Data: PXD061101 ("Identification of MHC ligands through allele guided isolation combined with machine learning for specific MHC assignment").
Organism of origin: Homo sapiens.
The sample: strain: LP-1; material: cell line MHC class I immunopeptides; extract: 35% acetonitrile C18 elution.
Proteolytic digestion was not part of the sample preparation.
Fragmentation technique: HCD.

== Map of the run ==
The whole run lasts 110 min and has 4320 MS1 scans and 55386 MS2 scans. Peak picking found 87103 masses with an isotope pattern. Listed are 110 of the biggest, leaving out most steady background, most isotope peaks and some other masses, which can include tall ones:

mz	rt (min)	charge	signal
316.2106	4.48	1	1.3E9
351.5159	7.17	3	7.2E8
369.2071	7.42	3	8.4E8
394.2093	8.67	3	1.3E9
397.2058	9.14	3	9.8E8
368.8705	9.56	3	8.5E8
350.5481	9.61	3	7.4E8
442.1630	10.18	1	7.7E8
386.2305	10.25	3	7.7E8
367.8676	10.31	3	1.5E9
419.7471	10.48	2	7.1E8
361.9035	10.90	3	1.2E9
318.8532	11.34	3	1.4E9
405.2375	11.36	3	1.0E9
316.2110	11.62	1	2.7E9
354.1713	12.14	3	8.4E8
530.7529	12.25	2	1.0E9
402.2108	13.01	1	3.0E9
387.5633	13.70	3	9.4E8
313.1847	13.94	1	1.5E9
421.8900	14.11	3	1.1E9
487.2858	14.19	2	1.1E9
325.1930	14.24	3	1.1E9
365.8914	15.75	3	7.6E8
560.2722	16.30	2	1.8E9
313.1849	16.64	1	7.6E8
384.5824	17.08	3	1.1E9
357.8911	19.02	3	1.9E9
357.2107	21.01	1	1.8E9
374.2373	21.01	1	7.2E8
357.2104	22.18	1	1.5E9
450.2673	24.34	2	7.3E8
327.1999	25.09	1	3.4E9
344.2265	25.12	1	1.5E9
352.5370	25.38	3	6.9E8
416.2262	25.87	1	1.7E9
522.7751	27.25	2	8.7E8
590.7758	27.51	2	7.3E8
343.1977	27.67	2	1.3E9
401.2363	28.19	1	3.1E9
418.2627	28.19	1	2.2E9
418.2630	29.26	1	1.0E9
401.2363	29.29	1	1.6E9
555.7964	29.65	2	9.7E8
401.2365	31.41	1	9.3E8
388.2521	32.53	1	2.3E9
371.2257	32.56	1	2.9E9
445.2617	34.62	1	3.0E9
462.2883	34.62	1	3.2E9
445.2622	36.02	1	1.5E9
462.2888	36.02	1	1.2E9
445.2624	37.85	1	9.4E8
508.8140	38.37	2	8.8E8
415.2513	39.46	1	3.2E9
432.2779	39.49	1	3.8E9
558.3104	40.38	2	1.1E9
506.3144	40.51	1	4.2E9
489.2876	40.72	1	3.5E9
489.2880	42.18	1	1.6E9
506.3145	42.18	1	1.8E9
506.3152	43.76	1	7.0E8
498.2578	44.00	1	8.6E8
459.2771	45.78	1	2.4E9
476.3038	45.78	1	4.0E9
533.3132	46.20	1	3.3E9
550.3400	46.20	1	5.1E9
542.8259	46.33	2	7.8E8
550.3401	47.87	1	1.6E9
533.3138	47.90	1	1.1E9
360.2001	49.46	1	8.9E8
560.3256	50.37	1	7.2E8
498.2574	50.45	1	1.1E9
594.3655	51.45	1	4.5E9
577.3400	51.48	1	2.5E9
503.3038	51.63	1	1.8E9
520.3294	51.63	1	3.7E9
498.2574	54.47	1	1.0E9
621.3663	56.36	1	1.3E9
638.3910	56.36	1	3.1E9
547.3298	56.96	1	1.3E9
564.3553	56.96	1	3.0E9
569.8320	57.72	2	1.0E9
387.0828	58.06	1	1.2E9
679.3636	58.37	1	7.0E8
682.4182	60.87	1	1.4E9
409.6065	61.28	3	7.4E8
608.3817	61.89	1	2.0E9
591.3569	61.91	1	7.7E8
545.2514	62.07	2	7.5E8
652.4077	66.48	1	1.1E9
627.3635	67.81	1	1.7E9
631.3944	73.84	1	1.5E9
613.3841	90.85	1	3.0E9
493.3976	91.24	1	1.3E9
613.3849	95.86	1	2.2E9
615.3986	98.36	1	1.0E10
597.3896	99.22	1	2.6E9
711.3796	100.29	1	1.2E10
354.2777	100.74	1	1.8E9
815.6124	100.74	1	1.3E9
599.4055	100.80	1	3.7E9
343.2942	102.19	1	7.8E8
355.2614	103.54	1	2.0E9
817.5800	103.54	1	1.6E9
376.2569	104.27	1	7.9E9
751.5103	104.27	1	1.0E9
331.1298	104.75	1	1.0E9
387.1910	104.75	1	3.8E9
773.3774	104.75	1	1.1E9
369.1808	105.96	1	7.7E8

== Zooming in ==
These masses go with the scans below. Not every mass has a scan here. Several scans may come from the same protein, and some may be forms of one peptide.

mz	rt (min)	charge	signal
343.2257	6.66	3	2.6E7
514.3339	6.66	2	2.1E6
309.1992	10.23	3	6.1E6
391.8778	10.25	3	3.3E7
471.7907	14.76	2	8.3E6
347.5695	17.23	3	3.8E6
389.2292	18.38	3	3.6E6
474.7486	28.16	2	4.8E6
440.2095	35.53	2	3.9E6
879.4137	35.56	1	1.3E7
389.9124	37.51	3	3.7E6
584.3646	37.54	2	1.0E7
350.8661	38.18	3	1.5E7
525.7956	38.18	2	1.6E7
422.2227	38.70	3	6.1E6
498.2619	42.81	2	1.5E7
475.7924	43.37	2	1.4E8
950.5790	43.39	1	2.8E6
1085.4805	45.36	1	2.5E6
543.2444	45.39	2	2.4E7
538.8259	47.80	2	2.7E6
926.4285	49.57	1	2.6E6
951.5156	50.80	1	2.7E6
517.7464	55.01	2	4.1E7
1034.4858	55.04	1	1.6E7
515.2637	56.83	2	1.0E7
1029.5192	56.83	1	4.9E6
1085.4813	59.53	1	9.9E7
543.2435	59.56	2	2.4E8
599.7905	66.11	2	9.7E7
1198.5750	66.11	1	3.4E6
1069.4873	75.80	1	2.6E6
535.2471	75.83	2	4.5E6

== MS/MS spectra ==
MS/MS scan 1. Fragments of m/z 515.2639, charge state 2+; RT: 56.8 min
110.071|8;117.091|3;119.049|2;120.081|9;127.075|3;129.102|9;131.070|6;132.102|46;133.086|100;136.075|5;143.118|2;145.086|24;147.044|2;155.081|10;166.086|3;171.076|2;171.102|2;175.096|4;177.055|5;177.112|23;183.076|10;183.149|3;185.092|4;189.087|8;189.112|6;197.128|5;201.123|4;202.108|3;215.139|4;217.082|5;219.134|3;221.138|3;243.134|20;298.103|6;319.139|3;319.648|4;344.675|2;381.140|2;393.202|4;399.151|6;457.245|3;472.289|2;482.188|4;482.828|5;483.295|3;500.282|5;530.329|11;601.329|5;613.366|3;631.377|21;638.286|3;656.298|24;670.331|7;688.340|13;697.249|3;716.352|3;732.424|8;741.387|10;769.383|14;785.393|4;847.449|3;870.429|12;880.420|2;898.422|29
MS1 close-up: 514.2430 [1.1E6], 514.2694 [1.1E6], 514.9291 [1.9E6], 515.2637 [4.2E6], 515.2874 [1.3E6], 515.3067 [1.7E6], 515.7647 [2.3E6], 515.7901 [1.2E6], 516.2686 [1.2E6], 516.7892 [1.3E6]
Fragment matches:
m/z 132.102: y1
m/z 530.329: y4
m/z 631.377: y5
m/z 732.424: y6
m/z 847.449: y7
m/z 183.076: b2
m/z 298.103: b3
m/z 399.151: b4
m/z 656.298: b6
m/z 769.383: b7
m/z 898.422: b8
m/z 243.134: y2-H2O
m/z 613.366: y5-H2O
m/z 381.140: b4-H2O
m/z 482.188: b5-H2O
m/z 638.286: b6-H2O
m/z 319.648: b6-H2O^2
m/z 880.420: b8-H2O
m/z 155.081: a2
m/z 741.387: a7
m/z 870.429: a8
m/z 472.289: internal TTRL
m/z 500.282: internal TRLE
Shortlist:
1. (-17.03)-QADTTRLEL, high

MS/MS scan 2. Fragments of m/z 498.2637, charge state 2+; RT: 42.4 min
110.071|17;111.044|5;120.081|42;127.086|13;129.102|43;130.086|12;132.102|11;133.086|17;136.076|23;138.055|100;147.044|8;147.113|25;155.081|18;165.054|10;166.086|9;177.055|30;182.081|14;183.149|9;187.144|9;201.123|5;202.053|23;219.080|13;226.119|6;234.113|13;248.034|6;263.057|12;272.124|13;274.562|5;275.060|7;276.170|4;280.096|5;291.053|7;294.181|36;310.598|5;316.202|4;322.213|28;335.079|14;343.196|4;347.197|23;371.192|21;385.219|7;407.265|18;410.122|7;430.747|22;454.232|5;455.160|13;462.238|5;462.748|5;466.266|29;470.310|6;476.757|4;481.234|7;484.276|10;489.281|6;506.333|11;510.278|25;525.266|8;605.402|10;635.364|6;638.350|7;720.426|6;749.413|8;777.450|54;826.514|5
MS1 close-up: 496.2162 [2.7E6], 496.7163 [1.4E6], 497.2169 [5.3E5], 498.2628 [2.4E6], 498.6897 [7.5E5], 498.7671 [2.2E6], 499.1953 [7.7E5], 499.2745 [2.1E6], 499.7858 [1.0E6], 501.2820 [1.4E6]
Fragment matches:
m/z 147.113: y1
m/z 294.181: y2
m/z 407.265: y3
m/z 506.333: y4
m/z 605.402: y5
m/z 720.426: y6
m/z 777.450: y7
m/z 462.748: y8^2
m/z 219.080: b2
m/z 129.102: y1-H2O
m/z 130.086: y1-NH3
m/z 276.170: y2-H2O
m/z 430.747: y8-CH4SO^2
m/z 454.232: y8-NH3^2
m/z 155.081: b2-CH4SO
m/z 525.266: b6-CH4SO
m/z 638.350: b7-CH4SO
m/z 466.266: p-CH4SO^2
m/z 272.124: internal GDV
m/z 371.192: internal GDVV
m/z 120.081: imm F
Shortlist:
1. AM(+15.99)GDVVIFK, high

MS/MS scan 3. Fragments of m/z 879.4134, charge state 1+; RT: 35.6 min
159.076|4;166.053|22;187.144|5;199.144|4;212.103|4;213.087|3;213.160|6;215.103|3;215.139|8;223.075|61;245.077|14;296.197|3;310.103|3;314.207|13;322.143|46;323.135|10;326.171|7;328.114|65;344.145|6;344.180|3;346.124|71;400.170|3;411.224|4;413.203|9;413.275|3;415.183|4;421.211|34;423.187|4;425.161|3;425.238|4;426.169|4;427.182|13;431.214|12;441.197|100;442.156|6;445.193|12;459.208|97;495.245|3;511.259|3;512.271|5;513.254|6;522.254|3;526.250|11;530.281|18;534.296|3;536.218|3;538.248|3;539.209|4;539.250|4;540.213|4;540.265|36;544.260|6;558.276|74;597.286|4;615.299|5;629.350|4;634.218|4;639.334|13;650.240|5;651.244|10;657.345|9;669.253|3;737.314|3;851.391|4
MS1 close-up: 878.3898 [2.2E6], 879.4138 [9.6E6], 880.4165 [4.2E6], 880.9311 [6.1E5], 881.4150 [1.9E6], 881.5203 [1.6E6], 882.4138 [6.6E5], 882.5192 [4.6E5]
Fragment matches:
m/z 166.053: y1
m/z 223.075: y2
m/z 322.143: y3
m/z 421.211: y4
m/z 534.296: y5
m/z 245.077: b2
m/z 346.124: b3
m/z 459.208: b4
m/z 558.276: b5
m/z 657.345: b6
m/z 159.076: y2-CH4SO
m/z 441.197: b4-H2O
m/z 540.265: b5-H2O
m/z 639.334: b6-H2O
m/z 431.214: a4
m/z 530.281: a5
m/z 629.350: a6
m/z 187.144: internal TI-CO
m/z 199.144: internal VV
m/z 213.160: internal IV
m/z 215.139: internal TI
m/z 296.197: internal TIV-H2O
m/z 314.207: internal TIV
m/z 326.171: internal ETI-H2O
m/z 344.180: internal ETI
m/z 413.275: internal TIVV
Shortlist:
1. DETIVVGM(+15.99), high

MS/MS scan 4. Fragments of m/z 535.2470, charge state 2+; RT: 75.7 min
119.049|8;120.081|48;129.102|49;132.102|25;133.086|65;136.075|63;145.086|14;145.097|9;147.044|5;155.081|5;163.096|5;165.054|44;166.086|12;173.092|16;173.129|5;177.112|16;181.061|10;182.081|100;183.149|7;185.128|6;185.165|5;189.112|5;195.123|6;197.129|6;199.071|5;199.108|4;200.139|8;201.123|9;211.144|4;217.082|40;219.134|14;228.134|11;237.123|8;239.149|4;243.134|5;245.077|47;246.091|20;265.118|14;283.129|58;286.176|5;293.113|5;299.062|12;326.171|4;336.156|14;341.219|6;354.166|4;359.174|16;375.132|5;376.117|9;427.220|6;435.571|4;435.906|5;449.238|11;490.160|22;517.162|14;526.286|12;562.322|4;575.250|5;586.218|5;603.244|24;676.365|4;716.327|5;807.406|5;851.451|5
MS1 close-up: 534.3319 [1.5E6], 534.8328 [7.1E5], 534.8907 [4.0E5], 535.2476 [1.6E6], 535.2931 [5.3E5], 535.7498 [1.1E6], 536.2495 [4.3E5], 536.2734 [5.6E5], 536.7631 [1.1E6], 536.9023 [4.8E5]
Fragment matches:
m/z 182.081: y1
m/z 283.129: y2
m/z 354.166: y3
m/z 245.077: b2
m/z 376.117: b3
m/z 490.160: b4
m/z 603.244: b5
m/z 716.327: b6
m/z 265.118: y2-H2O
m/z 336.156: y3-H2O
m/z 449.238: y4-H2O
m/z 562.322: y5-H2O
m/z 676.365: y6-H2O
m/z 807.406: y7-H2O
m/z 586.218: b5-NH3
m/z 217.082: a2
m/z 575.250: a5
m/z 145.097: internal AT-CO
m/z 155.081: internal AT-H2O
m/z 173.092: internal AT
m/z 185.128: internal LA
m/z 200.139: internal NI-CO
m/z 228.134: internal NI
m/z 246.091: internal MN
m/z 286.176: internal LAT
m/z 341.219: internal NIL
m/z 359.174: internal MNI
m/z 375.132: internal EMN
m/z 136.075: imm Y
Shortlist:
1. DEMNILATY, high

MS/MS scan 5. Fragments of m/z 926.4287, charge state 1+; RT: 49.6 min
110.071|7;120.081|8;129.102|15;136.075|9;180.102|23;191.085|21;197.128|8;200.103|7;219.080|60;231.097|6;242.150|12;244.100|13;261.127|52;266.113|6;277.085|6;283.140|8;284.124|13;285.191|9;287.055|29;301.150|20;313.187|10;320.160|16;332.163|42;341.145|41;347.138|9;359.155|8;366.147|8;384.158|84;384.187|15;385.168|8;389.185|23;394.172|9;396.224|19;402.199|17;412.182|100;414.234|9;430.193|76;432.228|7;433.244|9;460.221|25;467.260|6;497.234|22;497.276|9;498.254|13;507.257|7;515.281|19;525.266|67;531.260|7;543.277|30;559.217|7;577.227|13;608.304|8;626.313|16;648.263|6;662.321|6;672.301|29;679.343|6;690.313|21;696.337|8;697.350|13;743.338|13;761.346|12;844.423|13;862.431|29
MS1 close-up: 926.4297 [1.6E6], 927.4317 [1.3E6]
Fragment matches:
m/z 384.158: y3
m/z 696.337: y7
m/z 231.097: b2
m/z 359.155: b4
m/z 430.193: b5
m/z 543.277: b6
m/z 690.313: b7
m/z 761.346: b8
m/z 320.160: y3-CH4SO
m/z 366.147: y3-H2O
m/z 433.244: y4-CH4SO
m/z 341.145: b4-H2O
m/z 412.182: b5-H2O
m/z 525.266: b6-H2O
m/z 626.313: b7-CH4SO
m/z 672.301: b7-H2O
m/z 697.350: b8-CH4SO
m/z 743.338: b8-H2O
m/z 402.199: a5
m/z 515.281: a6
m/z 662.321: a7
m/z 862.431: p-CH4SO
m/z 191.085: internal M(+15.99)A-CO
m/z 200.103: internal AGA
m/z 219.080: internal M(+15.99)A
m/z 242.150: internal GAI
m/z 261.127: internal IM(+15.99)
m/z 301.150: internal TAGA
m/z 313.187: internal AGAI
m/z 332.163: internal AIM(+15.99)
m/z 389.185: internal GAIM(+15.99)
m/z 120.081: imm F
Shortlist:
1. ETAGAIM(+15.99)AF, high

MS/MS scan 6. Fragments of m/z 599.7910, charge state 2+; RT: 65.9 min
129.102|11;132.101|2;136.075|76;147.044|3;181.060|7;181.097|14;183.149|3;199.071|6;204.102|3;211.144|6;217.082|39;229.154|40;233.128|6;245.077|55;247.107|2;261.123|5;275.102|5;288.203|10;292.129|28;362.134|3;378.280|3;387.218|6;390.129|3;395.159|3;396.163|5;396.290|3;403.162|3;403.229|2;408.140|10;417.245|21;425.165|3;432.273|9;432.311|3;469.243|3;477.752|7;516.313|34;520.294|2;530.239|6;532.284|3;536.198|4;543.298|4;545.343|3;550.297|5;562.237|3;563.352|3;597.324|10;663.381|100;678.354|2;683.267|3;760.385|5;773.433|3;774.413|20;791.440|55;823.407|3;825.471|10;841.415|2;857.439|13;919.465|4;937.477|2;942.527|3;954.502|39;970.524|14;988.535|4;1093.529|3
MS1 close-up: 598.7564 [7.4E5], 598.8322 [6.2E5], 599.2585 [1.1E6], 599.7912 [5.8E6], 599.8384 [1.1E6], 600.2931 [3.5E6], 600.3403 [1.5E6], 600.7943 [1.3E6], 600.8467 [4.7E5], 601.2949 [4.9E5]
Fragment matches:
m/z 132.101: y1
m/z 288.203: y2
m/z 417.245: y3
m/z 516.313: y4
m/z 663.381: y5
m/z 791.440: y6
m/z 954.502: y7
m/z 477.752: y7^2
m/z 245.077: b2
m/z 408.140: b3
m/z 536.198: b4
m/z 683.267: b5
m/z 773.433: y6-H2O
m/z 774.413: y6-NH3
m/z 387.218: y6-H2O^2
m/z 937.477: y7-NH3
m/z 469.243: y7-NH3^2
m/z 390.129: b3-H2O
m/z 217.082: a2
m/z 292.129: internal YQ
m/z 532.284: internal FVER
m/z 136.075: imm Y
Shortlist:
1. DEYQFVERL, high

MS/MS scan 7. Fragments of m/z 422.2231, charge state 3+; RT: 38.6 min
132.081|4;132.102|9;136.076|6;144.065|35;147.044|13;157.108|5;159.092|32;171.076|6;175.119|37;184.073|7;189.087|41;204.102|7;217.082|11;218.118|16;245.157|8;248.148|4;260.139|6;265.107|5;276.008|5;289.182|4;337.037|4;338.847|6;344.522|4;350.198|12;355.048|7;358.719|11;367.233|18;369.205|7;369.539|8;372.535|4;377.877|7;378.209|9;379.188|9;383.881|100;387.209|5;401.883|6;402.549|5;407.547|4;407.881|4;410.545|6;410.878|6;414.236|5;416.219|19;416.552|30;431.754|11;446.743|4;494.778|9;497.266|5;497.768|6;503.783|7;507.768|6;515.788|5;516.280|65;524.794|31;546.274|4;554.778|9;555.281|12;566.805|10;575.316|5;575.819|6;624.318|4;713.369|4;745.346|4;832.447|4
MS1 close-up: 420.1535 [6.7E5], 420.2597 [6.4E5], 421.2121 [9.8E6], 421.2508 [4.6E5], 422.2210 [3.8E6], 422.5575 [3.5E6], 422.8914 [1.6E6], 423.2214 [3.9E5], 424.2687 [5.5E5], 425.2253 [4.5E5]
Fragment matches:
m/z 175.119: y1
m/z 289.182: y4^2
m/z 367.233: y5^2
m/z 431.754: y6^2
m/z 524.794: y7^2
m/z 350.198: y7^3
m/z 575.316: y8^2
m/z 383.881: y8^3
m/z 217.082: b2
m/z 157.108: y1-H2O
m/z 358.719: y5-NH3^2
m/z 515.788: y7-H2O^2
m/z 516.280: y7-NH3^2
m/z 566.805: y8-NH3^2
m/z 189.087: a2
m/z 416.219: p-H2O^3
m/z 416.552: p-NH3^3
m/z 159.092: imm W
m/z 575.819: y8^2 M+1
Shortlist:
1. DTWERFVRR, high

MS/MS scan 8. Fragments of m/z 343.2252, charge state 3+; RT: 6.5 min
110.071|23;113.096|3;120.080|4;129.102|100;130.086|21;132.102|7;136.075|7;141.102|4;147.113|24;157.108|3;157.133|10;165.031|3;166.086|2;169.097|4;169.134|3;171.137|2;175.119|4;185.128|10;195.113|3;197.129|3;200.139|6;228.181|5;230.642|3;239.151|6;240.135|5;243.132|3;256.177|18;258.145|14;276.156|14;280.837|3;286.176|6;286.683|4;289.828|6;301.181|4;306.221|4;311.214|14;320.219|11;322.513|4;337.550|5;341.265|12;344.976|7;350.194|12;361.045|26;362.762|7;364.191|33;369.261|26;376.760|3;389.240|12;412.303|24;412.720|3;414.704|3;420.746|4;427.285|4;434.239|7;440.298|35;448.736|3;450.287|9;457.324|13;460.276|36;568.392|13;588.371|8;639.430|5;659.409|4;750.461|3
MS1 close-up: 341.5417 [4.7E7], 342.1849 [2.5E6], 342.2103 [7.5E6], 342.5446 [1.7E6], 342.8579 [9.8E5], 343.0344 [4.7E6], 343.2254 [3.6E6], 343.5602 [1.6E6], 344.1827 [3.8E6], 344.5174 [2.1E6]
Fragment matches:
m/z 147.113: y1
m/z 276.156: y2
m/z 389.240: y3
m/z 460.276: y4
m/z 230.642: y4^2
m/z 588.371: y5
m/z 659.409: y6
m/z 256.177: b2
m/z 369.261: b3
m/z 440.298: b4
m/z 568.392: b5
m/z 639.430: b6
m/z 320.219: b6^2
m/z 376.760: b7^2
m/z 129.102: y1-H2O
m/z 130.086: y1-NH3
m/z 258.145: y2-H2O
m/z 286.176: y5-NH3^2
m/z 239.151: b2-NH3
m/z 120.080: b2-NH3^2
m/z 311.214: b6-H2O^2
m/z 228.181: a2
m/z 341.265: a3
m/z 412.303: a4
m/z 337.550: p-NH3^3
m/z 157.133: internal IA-CO
m/z 185.128: internal IA
m/z 200.139: internal AK
m/z 243.132: internal LE
Shortlist:
1. RVIAKALEK, high

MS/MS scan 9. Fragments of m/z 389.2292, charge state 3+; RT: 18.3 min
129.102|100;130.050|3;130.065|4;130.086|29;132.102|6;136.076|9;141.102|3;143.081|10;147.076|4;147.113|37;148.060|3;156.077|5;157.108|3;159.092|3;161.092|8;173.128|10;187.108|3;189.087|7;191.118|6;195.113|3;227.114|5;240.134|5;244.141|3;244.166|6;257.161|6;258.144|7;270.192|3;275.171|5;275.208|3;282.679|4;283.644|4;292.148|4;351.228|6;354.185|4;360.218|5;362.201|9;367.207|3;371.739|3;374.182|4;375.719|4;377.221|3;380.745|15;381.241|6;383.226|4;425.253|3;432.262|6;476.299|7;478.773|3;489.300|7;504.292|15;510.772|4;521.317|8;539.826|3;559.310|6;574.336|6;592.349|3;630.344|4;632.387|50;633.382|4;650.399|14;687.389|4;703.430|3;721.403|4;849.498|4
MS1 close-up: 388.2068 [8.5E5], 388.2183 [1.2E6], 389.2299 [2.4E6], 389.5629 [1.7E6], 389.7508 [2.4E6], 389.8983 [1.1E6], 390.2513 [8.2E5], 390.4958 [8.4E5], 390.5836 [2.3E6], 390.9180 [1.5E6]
Fragment matches:
m/z 147.113: y1
m/z 275.171: y2
m/z 574.336: y4
m/z 721.403: y5
m/z 849.498: y6
m/z 425.253: y6^2
m/z 489.300: y7^2
m/z 539.826: y8^2
m/z 360.218: y8^3
m/z 189.087: b2
m/z 592.349: b5
m/z 129.102: y1-H2O
m/z 130.086: y1-NH3
m/z 257.161: y2-H2O
m/z 258.144: y2-NH3
m/z 161.092: a2
m/z 383.226: p-H2O^3
Shortlist:
1. STKKFWIQK, high

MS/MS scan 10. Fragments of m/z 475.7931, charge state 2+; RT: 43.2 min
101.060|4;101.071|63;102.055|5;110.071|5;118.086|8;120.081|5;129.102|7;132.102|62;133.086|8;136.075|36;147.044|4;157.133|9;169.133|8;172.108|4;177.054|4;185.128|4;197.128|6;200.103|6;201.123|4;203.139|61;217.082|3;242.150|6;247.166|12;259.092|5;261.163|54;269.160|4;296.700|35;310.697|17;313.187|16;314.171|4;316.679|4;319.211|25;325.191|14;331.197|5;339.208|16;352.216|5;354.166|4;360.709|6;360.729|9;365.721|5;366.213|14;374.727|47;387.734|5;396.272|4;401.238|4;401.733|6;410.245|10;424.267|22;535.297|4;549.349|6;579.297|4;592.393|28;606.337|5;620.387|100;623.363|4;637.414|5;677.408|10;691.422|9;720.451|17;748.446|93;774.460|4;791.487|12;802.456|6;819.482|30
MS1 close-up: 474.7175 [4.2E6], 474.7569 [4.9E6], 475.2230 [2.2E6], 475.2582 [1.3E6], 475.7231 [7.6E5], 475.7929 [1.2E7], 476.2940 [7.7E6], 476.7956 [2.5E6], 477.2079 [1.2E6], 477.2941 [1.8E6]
Fragment matches:
m/z 132.102: y1
m/z 203.139: y2
m/z 331.197: y3
m/z 424.267: b4
m/z 261.163: b5^2
m/z 620.387: b6
m/z 310.697: b6^2
m/z 748.446: b7
m/z 374.727: b7^2
m/z 819.482: b8
m/z 410.245: b8^2
m/z 185.128: y2-H2O
m/z 313.187: y3-H2O
m/z 314.171: y3-NH3
m/z 365.721: b7-H2O^2
m/z 366.213: b7-NH3^2
m/z 802.456: b8-NH3
m/z 401.238: b8-H2O^2
m/z 401.733: b8-NH3^2
m/z 396.272: a4
m/z 592.393: a6
m/z 720.451: a7
m/z 791.487: a8
m/z 169.133: internal VP-CO
m/z 172.108: internal QA-CO
m/z 197.128: internal VP
m/z 200.103: internal QA
m/z 549.349: internal PRVPV
m/z 677.408: internal PRVPVQ
m/z 101.071: imm Q
Shortlist:
1. APRVPVQAL, high

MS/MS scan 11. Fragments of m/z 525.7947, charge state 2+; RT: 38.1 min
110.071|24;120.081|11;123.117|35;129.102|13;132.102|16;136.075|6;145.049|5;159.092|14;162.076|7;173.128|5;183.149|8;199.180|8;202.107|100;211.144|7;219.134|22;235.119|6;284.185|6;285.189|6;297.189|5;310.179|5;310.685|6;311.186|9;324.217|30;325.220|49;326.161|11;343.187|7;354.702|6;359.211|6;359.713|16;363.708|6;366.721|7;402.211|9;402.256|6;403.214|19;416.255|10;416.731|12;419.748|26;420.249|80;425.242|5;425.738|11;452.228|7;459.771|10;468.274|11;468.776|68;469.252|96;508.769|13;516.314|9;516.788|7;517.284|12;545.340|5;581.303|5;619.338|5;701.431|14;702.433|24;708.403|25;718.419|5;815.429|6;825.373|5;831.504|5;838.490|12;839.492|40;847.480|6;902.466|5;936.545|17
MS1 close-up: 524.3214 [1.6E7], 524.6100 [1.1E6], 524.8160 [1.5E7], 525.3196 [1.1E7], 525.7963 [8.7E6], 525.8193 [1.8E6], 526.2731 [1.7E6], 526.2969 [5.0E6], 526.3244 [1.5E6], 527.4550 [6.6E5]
Fragment matches:
m/z 132.102: y1
m/z 219.134: y2
m/z 545.340: y5
m/z 708.403: y6
m/z 354.702: y6^2
m/z 343.187: b2
m/z 619.338: b4
m/z 416.731: b6^2
m/z 847.480: y7-NH3
m/z 326.161: b2-NH3
m/z 815.429: b6-NH3
m/z 902.466: b7-NH3
m/z 516.788: p-H2O^2
m/z 517.284: p-NH3^2
m/z 136.075: imm Y
m/z 159.092: imm W
Shortlist:
1. WRYIGRSL, high

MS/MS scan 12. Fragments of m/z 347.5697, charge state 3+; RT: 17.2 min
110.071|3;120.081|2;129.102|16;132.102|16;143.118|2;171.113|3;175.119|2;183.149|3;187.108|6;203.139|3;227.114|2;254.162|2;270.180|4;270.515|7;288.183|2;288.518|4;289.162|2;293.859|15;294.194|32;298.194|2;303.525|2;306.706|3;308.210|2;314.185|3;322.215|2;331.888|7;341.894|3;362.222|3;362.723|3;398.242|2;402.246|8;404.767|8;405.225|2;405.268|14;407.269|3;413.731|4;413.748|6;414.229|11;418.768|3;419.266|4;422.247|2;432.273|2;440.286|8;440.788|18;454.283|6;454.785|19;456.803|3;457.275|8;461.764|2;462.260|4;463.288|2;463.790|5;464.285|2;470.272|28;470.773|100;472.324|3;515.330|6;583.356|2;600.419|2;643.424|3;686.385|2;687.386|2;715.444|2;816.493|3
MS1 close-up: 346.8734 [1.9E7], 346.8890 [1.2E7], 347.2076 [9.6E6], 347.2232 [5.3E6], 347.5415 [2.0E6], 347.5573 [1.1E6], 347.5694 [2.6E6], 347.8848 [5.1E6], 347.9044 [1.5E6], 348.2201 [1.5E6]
Fragment matches:
m/z 175.119: y1
m/z 289.162: y2
m/z 402.246: y3
m/z 515.330: y4
m/z 643.424: y5
m/z 322.215: y5^2
m/z 407.269: y7^2
m/z 456.803: y8^2
m/z 341.894: p-NH3^3
Shortlist:
1. KVAVKILNR, fairly high

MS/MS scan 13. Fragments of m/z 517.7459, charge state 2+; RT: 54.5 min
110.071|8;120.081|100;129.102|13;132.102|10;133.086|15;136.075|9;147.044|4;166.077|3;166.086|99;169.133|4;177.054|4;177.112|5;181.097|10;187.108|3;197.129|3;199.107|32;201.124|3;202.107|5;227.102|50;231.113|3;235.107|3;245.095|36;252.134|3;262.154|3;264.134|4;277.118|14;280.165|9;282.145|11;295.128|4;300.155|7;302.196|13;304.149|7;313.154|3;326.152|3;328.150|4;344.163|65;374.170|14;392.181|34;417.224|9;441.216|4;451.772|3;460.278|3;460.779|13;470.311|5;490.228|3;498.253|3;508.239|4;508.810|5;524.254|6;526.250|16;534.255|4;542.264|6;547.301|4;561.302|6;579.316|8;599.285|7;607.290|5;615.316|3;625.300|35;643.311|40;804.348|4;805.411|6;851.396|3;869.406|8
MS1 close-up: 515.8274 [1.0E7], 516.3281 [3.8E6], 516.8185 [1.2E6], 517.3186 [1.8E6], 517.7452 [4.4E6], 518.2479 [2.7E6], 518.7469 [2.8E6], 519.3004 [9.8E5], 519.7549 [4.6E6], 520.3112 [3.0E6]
Fragment matches:
m/z 166.086: y1
m/z 295.128: y2
m/z 392.181: y3
m/z 245.095: b2
m/z 344.163: b3
m/z 441.216: b4
m/z 542.264: b5
m/z 643.311: b6
m/z 869.406: b8
m/z 277.118: y2-H2O
m/z 374.170: y3-H2O
m/z 181.097: b2-CH4SO
m/z 280.165: b3-CH4SO
m/z 326.152: b3-H2O
m/z 524.254: b5-H2O
m/z 579.316: b6-CH4SO
m/z 625.300: b6-H2O
m/z 805.411: b8-CH4SO
m/z 851.396: b8-H2O
m/z 615.316: a6
m/z 169.133: internal PV-CO
m/z 197.129: internal PV
m/z 199.107: internal PT
m/z 227.102: internal PE
m/z 282.145: internal PTT-H2O
m/z 300.155: internal PTT
m/z 328.150: internal TPE
m/z 526.250: internal PTTPE
m/z 120.081: imm F
Shortlist:
1. M(+15.99)PVPTTPEF, high

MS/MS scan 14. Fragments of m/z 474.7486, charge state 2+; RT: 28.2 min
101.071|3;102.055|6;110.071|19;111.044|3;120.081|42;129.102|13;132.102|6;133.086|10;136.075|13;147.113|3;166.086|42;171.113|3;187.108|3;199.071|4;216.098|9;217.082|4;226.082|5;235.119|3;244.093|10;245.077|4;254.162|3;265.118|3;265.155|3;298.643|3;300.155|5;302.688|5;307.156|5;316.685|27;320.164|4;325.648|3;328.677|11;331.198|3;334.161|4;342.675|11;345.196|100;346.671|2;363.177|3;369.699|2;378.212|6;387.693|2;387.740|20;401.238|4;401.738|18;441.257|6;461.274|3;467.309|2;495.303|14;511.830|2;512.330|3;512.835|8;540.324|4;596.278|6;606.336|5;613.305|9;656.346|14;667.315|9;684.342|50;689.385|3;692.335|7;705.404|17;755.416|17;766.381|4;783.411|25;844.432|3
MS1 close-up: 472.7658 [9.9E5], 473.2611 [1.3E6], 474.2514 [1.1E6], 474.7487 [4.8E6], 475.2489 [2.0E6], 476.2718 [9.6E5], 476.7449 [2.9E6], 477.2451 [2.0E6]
Fragment matches:
m/z 166.086: y1
m/z 265.155: y2
m/z 606.336: y5
m/z 705.404: y6
m/z 244.093: b2
m/z 613.305: b5
m/z 307.156: b5^2
m/z 684.342: b6
m/z 342.675: b6^2
m/z 783.411: b7
m/z 226.082: b2-H2O
m/z 596.278: b5-NH3
m/z 298.643: b5-NH3^2
m/z 667.315: b6-NH3
m/z 334.161: b6-NH3^2
m/z 766.381: b7-NH3
m/z 216.098: a2
m/z 656.346: a6
m/z 755.416: a7
m/z 441.257: internal VRNA
m/z 102.055: imm E
m/z 120.081: imm F
Shortlist:
1. NEVRNAVF, high

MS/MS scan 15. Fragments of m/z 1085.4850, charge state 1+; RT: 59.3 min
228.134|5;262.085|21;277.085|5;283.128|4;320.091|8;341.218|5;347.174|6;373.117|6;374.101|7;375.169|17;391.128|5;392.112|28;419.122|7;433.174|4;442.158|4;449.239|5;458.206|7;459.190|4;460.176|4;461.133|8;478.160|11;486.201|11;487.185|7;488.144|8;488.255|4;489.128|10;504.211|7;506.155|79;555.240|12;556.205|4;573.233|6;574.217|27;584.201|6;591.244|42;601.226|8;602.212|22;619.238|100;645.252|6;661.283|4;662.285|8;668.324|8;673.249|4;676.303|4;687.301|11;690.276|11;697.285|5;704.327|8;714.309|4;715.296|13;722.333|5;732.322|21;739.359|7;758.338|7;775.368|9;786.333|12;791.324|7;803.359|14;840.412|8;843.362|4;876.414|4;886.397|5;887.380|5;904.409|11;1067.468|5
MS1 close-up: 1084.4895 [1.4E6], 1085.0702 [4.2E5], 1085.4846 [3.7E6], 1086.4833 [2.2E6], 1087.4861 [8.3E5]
Against scan 4, the neutral mass is about 16.00 Da heavier. Recurring here: scan 4's y2. Moved by the same mass: scan 4's b3 to 392.112, b4 to 506.155, b5 to 619.238, b6 to 732.322.
Fragment matches:
m/z 283.128: y2
m/z 392.112: b3
m/z 506.155: b4
m/z 619.238: b5
m/z 732.322: b6
m/z 803.359: b7
m/z 904.409: b8
m/z 449.239: y4-H2O
m/z 442.158: b4-CH4SO
m/z 488.144: b4-H2O
m/z 489.128: b4-NH3
m/z 555.240: b5-CH4SO
m/z 601.226: b5-H2O
m/z 602.212: b5-NH3
m/z 668.324: b6-CH4SO
m/z 714.309: b6-H2O
m/z 715.296: b6-NH3
m/z 739.359: b7-CH4SO
m/z 786.333: b7-NH3
m/z 840.412: b8-CH4SO
m/z 886.397: b8-H2O
m/z 887.380: b8-NH3
m/z 478.160: a4
m/z 591.244: a5
m/z 704.327: a6
m/z 775.368: a7
m/z 876.414: a8
m/z 1067.468: p-H2O
m/z 228.134: internal NI
m/z 262.085: internal M(+15.99)N
m/z 277.085: internal EM(+15.99)
m/z 341.218: internal NIL
m/z 373.117: internal EM(+15.99)N-H2O
m/z 375.169: internal M(+15.99)NI
m/z 391.128: internal EM(+15.99)N
m/z 488.255: internal M(+15.99)NIL
m/z 504.211: internal EM(+15.99)NI
Shortlist:
1. DEM(+15.99)NILATY, high

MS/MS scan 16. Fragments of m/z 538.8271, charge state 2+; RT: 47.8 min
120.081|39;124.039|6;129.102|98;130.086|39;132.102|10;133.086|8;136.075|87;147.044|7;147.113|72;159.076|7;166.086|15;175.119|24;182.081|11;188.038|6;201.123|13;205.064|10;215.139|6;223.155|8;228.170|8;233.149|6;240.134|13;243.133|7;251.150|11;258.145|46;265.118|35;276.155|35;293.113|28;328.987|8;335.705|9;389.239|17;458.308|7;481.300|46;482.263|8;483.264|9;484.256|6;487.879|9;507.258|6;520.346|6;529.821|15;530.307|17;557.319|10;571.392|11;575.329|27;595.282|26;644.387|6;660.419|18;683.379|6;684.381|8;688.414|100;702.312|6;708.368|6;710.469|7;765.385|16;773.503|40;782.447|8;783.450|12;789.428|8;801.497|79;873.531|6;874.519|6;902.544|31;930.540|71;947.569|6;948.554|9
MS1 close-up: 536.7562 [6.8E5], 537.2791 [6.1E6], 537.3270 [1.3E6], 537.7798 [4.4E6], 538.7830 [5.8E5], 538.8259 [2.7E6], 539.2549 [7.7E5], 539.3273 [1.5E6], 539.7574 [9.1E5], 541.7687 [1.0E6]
Fragment matches:
m/z 147.113: y1
m/z 276.155: y2
m/z 389.239: y3
m/z 575.329: b5
m/z 688.414: b6
m/z 801.497: b7
m/z 930.540: b8
m/z 129.102: y1-H2O
m/z 130.086: y1-NH3
m/z 258.145: y2-H2O
m/z 557.319: b5-H2O
m/z 335.705: b6-H2O^2
m/z 660.419: a6
m/z 773.503: a7
m/z 902.544: a8
m/z 529.821: p-H2O^2
m/z 215.139: internal TL
m/z 243.133: internal LE
m/z 120.081: imm F
Shortlist:
1. RVAFTLLEK, high

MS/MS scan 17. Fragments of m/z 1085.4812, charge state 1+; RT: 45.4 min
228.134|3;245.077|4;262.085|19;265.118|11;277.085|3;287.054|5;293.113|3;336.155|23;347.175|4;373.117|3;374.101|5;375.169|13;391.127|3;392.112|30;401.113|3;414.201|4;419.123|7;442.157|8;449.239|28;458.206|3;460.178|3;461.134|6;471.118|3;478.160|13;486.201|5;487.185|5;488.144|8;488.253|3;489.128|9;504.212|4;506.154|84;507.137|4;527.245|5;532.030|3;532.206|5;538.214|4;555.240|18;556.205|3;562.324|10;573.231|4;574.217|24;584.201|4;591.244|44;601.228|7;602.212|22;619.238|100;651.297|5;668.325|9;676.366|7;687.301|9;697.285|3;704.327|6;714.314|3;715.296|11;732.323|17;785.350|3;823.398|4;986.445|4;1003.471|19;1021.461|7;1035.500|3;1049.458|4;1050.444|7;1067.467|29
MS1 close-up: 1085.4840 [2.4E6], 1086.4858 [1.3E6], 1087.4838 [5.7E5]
Same precursor as scan 15, but 14 min earlier. Recurring here: that scan's b3, b4, b5 and b6.
Fragment matches:
m/z 245.077: b2
m/z 392.112: b3
m/z 506.154: b4
m/z 619.238: b5
m/z 732.323: b6
m/z 265.118: y2-H2O
m/z 336.155: y3-H2O
m/z 449.239: y4-H2O
m/z 562.324: y5-H2O
m/z 676.366: y6-H2O
m/z 823.398: y7-H2O
m/z 442.157: b4-CH4SO
m/z 488.144: b4-H2O
m/z 489.128: b4-NH3
m/z 555.240: b5-CH4SO
m/z 601.228: b5-H2O
m/z 602.212: b5-NH3
m/z 668.325: b6-CH4SO
m/z 714.314: b6-H2O
m/z 715.296: b6-NH3
m/z 785.350: b7-H2O
m/z 478.160: a4
m/z 591.244: a5
m/z 704.327: a6
m/z 1067.467: p-H2O
m/z 228.134: internal NI
m/z 262.085: internal M(+15.99)N
m/z 277.085: internal EM(+15.99)
m/z 373.117: internal EM(+15.99)N-H2O
m/z 375.169: internal M(+15.99)NI
m/z 391.127: internal EM(+15.99)N
m/z 488.253: internal M(+15.99)NIL
m/z 504.212: internal EM(+15.99)NI
Shortlist:
1. DEM(+15.99)NILATY, high

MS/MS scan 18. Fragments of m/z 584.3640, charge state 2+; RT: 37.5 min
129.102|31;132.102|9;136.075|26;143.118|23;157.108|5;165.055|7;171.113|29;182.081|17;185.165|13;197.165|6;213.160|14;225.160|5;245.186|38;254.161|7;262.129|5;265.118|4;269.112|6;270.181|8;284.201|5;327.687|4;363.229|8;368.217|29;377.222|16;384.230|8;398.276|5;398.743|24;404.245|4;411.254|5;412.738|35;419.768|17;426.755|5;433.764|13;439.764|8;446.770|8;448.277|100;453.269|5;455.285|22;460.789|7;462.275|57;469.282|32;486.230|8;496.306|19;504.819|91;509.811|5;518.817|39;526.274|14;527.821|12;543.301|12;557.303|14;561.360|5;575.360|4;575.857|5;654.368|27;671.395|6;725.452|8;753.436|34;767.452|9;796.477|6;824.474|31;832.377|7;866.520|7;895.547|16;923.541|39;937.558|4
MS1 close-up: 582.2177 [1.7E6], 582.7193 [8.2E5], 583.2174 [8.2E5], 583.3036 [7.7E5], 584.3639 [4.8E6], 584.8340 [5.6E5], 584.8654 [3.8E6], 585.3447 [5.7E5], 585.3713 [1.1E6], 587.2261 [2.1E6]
Fragment matches:
m/z 132.102: y1
m/z 245.186: y2
m/z 254.161: b2
m/z 526.274: b5
m/z 654.368: b6
m/z 327.687: b6^2
m/z 753.436: b7
m/z 377.222: b7^2
m/z 824.474: b8
m/z 412.738: b8^2
m/z 923.541: b9
m/z 462.275: b9^2
m/z 518.817: b10^2
m/z 368.217: b7-H2O^2
m/z 453.269: b9-H2O^2
m/z 509.811: b10-H2O^2
m/z 796.477: a8
m/z 895.547: a9
m/z 575.360: p-H2O^2
m/z 270.181: internal VAV
m/z 398.276: internal KVAV
m/z 575.857: p-H2O^2 M+1
Shortlist:
1. RPNGTKVAVLL, high

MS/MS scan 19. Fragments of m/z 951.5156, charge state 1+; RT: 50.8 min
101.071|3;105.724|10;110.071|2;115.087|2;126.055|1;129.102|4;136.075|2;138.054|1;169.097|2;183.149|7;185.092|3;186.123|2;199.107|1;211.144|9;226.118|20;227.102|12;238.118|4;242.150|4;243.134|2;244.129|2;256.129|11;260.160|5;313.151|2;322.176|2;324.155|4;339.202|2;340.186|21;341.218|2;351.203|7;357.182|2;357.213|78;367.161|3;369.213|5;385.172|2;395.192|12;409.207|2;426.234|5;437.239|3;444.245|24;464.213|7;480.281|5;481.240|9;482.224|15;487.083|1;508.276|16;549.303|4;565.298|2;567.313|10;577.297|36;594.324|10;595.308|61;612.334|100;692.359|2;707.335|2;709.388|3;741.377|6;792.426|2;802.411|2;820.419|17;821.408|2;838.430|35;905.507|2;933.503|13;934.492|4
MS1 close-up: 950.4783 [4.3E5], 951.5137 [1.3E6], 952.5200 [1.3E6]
Fragment matches:
m/z 260.160: y2
m/z 357.213: y3
m/z 444.245: y4
m/z 612.334: y6
m/z 741.377: y7
m/z 838.430: y8
m/z 211.144: b2
m/z 340.186: b3
m/z 437.239: b4
m/z 508.276: b5
m/z 595.308: b6
m/z 692.359: b7
m/z 820.419: b8
m/z 242.150: y2-H2O
m/z 339.202: y3-H2O
m/z 426.234: y4-H2O
m/z 594.324: y6-H2O
m/z 821.408: y8-NH3
m/z 577.297: b6-H2O
m/z 802.411: b8-H2O
m/z 183.149: a2
m/z 480.281: a5
m/z 567.313: a6
m/z 792.426: a8
m/z 933.503: p-H2O
m/z 934.492: p-NH3
m/z 169.097: internal PA
m/z 185.092: internal SP
m/z 199.107: internal PE-CO
m/z 226.118: internal PQ
m/z 227.102: internal PE
m/z 238.118: internal PAS-H2O
m/z 256.129: internal PAS
m/z 313.151: internal SPQ
m/z 324.155: internal PEP
m/z 385.172: internal EPAS
m/z 395.192: internal PEPA
m/z 481.240: internal PASPQ
m/z 482.224: internal PEPAS
m/z 101.071: imm Q
Shortlist:
1. IPEPASPQL, high

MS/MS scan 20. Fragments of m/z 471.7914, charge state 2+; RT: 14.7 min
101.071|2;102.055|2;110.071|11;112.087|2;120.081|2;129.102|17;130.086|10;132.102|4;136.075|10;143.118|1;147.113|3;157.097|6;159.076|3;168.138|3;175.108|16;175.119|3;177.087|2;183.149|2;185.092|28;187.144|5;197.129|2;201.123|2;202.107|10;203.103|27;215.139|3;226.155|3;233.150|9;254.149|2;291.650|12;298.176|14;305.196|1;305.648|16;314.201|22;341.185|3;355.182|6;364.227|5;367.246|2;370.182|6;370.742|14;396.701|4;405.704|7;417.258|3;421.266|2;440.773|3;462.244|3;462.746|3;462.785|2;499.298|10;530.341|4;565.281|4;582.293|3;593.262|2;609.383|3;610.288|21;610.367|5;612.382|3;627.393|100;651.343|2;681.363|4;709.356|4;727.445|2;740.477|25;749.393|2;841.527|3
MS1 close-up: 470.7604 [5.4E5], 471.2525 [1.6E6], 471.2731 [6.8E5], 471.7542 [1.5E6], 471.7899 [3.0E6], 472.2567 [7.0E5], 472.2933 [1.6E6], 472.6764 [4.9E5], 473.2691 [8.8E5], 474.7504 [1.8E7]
Fragment matches:
m/z 147.113: y1
m/z 417.258: y3
m/z 530.341: y4
m/z 627.393: y5
m/z 314.201: y5^2
m/z 740.477: y6
m/z 370.742: y6^2
m/z 841.527: y7
m/z 421.266: y7^2
m/z 203.103: b2
m/z 129.102: y1-H2O
m/z 130.086: y1-NH3
m/z 610.367: y5-NH3
m/z 185.092: b2-H2O
m/z 298.176: b3-H2O
m/z 175.108: a2
m/z 462.785: p-H2O^2
m/z 187.144: internal TL-CO
m/z 197.129: internal TL-H2O
m/z 215.139: internal TL
m/z 367.246: internal PIR
m/z 112.087: imm R-NH3
Shortlist:
1. TTLPIRNK, high

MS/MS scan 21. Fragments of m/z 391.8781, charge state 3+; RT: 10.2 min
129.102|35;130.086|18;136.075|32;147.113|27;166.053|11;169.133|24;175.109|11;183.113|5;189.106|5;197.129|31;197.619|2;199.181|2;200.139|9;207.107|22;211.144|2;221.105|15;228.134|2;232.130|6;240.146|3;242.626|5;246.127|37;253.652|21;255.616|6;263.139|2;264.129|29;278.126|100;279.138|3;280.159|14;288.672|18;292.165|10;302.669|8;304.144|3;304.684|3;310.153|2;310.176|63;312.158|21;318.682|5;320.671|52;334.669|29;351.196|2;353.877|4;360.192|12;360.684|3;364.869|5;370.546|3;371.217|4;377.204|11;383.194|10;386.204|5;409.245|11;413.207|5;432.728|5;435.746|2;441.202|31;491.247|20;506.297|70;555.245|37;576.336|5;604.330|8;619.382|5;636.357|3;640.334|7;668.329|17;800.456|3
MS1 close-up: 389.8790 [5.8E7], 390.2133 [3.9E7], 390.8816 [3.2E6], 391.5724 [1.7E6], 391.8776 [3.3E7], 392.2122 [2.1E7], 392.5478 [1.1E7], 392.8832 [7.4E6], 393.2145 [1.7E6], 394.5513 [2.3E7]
Fragment matches:
m/z 147.113: y1
m/z 310.176: y2
m/z 409.245: y3
m/z 506.297: y4
m/z 253.652: y4^2
m/z 619.382: y5
m/z 435.746: y7^2
m/z 304.144: b2
m/z 441.202: b3
m/z 221.105: b3^2
m/z 555.245: b4
m/z 278.126: b4^2
m/z 668.329: b5
m/z 334.669: b5^2
m/z 383.194: b6^2
m/z 432.728: b7^2
m/z 129.102: y1-H2O
m/z 130.086: y1-NH3
m/z 292.165: y2-H2O
m/z 240.146: b2-CH4SO
m/z 377.204: b3-CH4SO
m/z 491.247: b4-CH4SO
m/z 604.330: b5-CH4SO
m/z 800.456: b7-CH4SO
m/z 413.207: a3
m/z 640.334: a5
m/z 370.546: p-CH4SO^3
m/z 386.204: p-NH3^3
m/z 169.133: internal PV-CO
m/z 197.129: internal PV
m/z 200.139: internal NI-CO
m/z 211.144: internal IP
m/z 228.134: internal NI
m/z 263.139: internal VY
m/z 360.192: internal PVY
m/z 136.075: imm Y
Shortlist:
1. RM(+15.99)HNIPVYK, high

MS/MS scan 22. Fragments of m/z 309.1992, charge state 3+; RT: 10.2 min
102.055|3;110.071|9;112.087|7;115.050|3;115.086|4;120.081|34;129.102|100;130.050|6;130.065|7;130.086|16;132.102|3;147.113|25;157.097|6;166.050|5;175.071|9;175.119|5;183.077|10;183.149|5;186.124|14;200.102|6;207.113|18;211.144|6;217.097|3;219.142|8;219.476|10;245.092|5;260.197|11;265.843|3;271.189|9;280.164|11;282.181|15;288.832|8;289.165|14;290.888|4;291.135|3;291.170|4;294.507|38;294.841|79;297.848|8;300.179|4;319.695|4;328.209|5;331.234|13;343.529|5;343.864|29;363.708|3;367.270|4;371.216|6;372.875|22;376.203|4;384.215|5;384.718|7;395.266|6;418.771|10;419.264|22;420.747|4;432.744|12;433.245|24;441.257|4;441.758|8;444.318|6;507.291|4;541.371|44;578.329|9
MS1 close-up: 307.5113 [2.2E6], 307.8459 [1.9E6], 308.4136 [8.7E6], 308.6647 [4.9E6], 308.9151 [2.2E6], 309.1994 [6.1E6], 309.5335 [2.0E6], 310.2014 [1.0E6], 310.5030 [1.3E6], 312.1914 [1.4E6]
Fragment matches:
m/z 147.113: y1
m/z 260.197: y2
m/z 331.234: y3
m/z 444.318: y4
m/z 541.371: y5
m/z 271.189: y5^2
m/z 200.102: b2
m/z 129.102: y1-H2O
m/z 130.086: y1-NH3
m/z 419.264: y8-NH3^2
m/z 183.077: b2-NH3
m/z 578.329: b6-NH3
m/z 282.181: internal PLA
m/z 395.266: internal PLAL
Shortlist:
1. AQGKPLALK, high

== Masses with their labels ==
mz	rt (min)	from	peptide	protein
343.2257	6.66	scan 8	RVIAKALEK	RANGAP1
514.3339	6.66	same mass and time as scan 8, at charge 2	RVIAKALEK	RANGAP1
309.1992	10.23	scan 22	AQGKPLALK	RANGAP1
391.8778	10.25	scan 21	RM(+15.99)HNIPVYK	MRPL49
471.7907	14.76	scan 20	TTLPIRNK	ANKRD17
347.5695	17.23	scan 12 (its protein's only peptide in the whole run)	KVAVKILNR	PRKAA2 (or a close relative) (rests on one peptide)
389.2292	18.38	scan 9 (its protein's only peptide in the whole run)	STKKFWIQK	USP3 (rests on one peptide)
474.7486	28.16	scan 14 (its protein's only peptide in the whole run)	NEVRNAVF	ABCB7 (rests on one peptide)
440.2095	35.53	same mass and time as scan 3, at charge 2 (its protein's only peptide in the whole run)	DETIVVGM(+15.99)	UTP15 (rests on one peptide)
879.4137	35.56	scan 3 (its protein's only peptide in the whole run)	DETIVVGM(+15.99)	UTP15 (rests on one peptide)
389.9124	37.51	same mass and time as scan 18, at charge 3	RPNGTKVAVLL	ATL2
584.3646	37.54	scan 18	RPNGTKVAVLL	ATL2
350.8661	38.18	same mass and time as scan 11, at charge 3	WRYIGRSL	FNTA
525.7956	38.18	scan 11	WRYIGRSL	FNTA
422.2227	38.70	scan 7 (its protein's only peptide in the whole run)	DTWERFVRR	SLC27A3 (rests on one peptide)
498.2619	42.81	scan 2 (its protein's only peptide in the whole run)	AM(+15.99)GDVVIFK	TASOR (rests on one peptide)
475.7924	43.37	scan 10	APRVPVQAL	ANKRD17
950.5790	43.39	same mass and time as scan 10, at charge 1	APRVPVQAL	ANKRD17
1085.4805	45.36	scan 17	DEM(+15.99)NILATY	PPP1R2 (or a close relative)
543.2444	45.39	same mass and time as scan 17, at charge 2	DEM(+15.99)NILATY	PPP1R2 (or a close relative)
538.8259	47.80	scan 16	RVAFTLLEK	YKT6
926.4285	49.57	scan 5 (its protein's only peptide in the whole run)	ETAGAIM(+15.99)AF	SLC29A1 (rests on one peptide)
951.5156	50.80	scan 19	IPEPASPQL	MDC1
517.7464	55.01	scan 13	M(+15.99)PVPTTPEF	MDC1
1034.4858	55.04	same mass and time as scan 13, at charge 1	M(+15.99)PVPTTPEF	MDC1
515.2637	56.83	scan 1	(-17.03)-QADTTRLEL	BBS7
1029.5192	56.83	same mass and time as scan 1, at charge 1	(-17.03)-QADTTRLEL	BBS7
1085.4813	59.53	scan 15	DEM(+15.99)NILATY	PPP1R2 (or a close relative)
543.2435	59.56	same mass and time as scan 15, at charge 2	DEM(+15.99)NILATY	PPP1R2 (or a close relative)
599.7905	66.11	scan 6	DEYQFVERL	MRPL49
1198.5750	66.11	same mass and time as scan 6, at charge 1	DEYQFVERL	MRPL49
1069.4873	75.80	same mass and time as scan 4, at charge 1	DEMNILATY	PPP1R2 (or a close relative)
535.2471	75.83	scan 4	DEMNILATY	PPP1R2 (or a close relative)

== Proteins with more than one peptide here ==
- Scans 6 and 21: 2 peptides of Large ribosomal subunit protein mL49 (MRPL49, Q13405). These scans cover residues 43-51 and 90-98 of its 166 residues.
- Scans 8 and 22: 2 peptides of Ran GTPase-activating protein 1 (RANGAP1, P46060). These scans cover residues 67-75 and 175-183 of its 587 residues.
- Scans 10 and 20: 2 peptides of Ankyrin repeat domain-containing protein 17 (ANKRD17, O75179). These scans cover residues 744-752 and 770-777 of its 2603 residues.
- Scans 13 and 19: 2 peptides of Mediator of DNA damage checkpoint protein 1 (MDC1, Q14676). These scans cover residues 1692-1700 and 1770-1778 of its 2089 residues.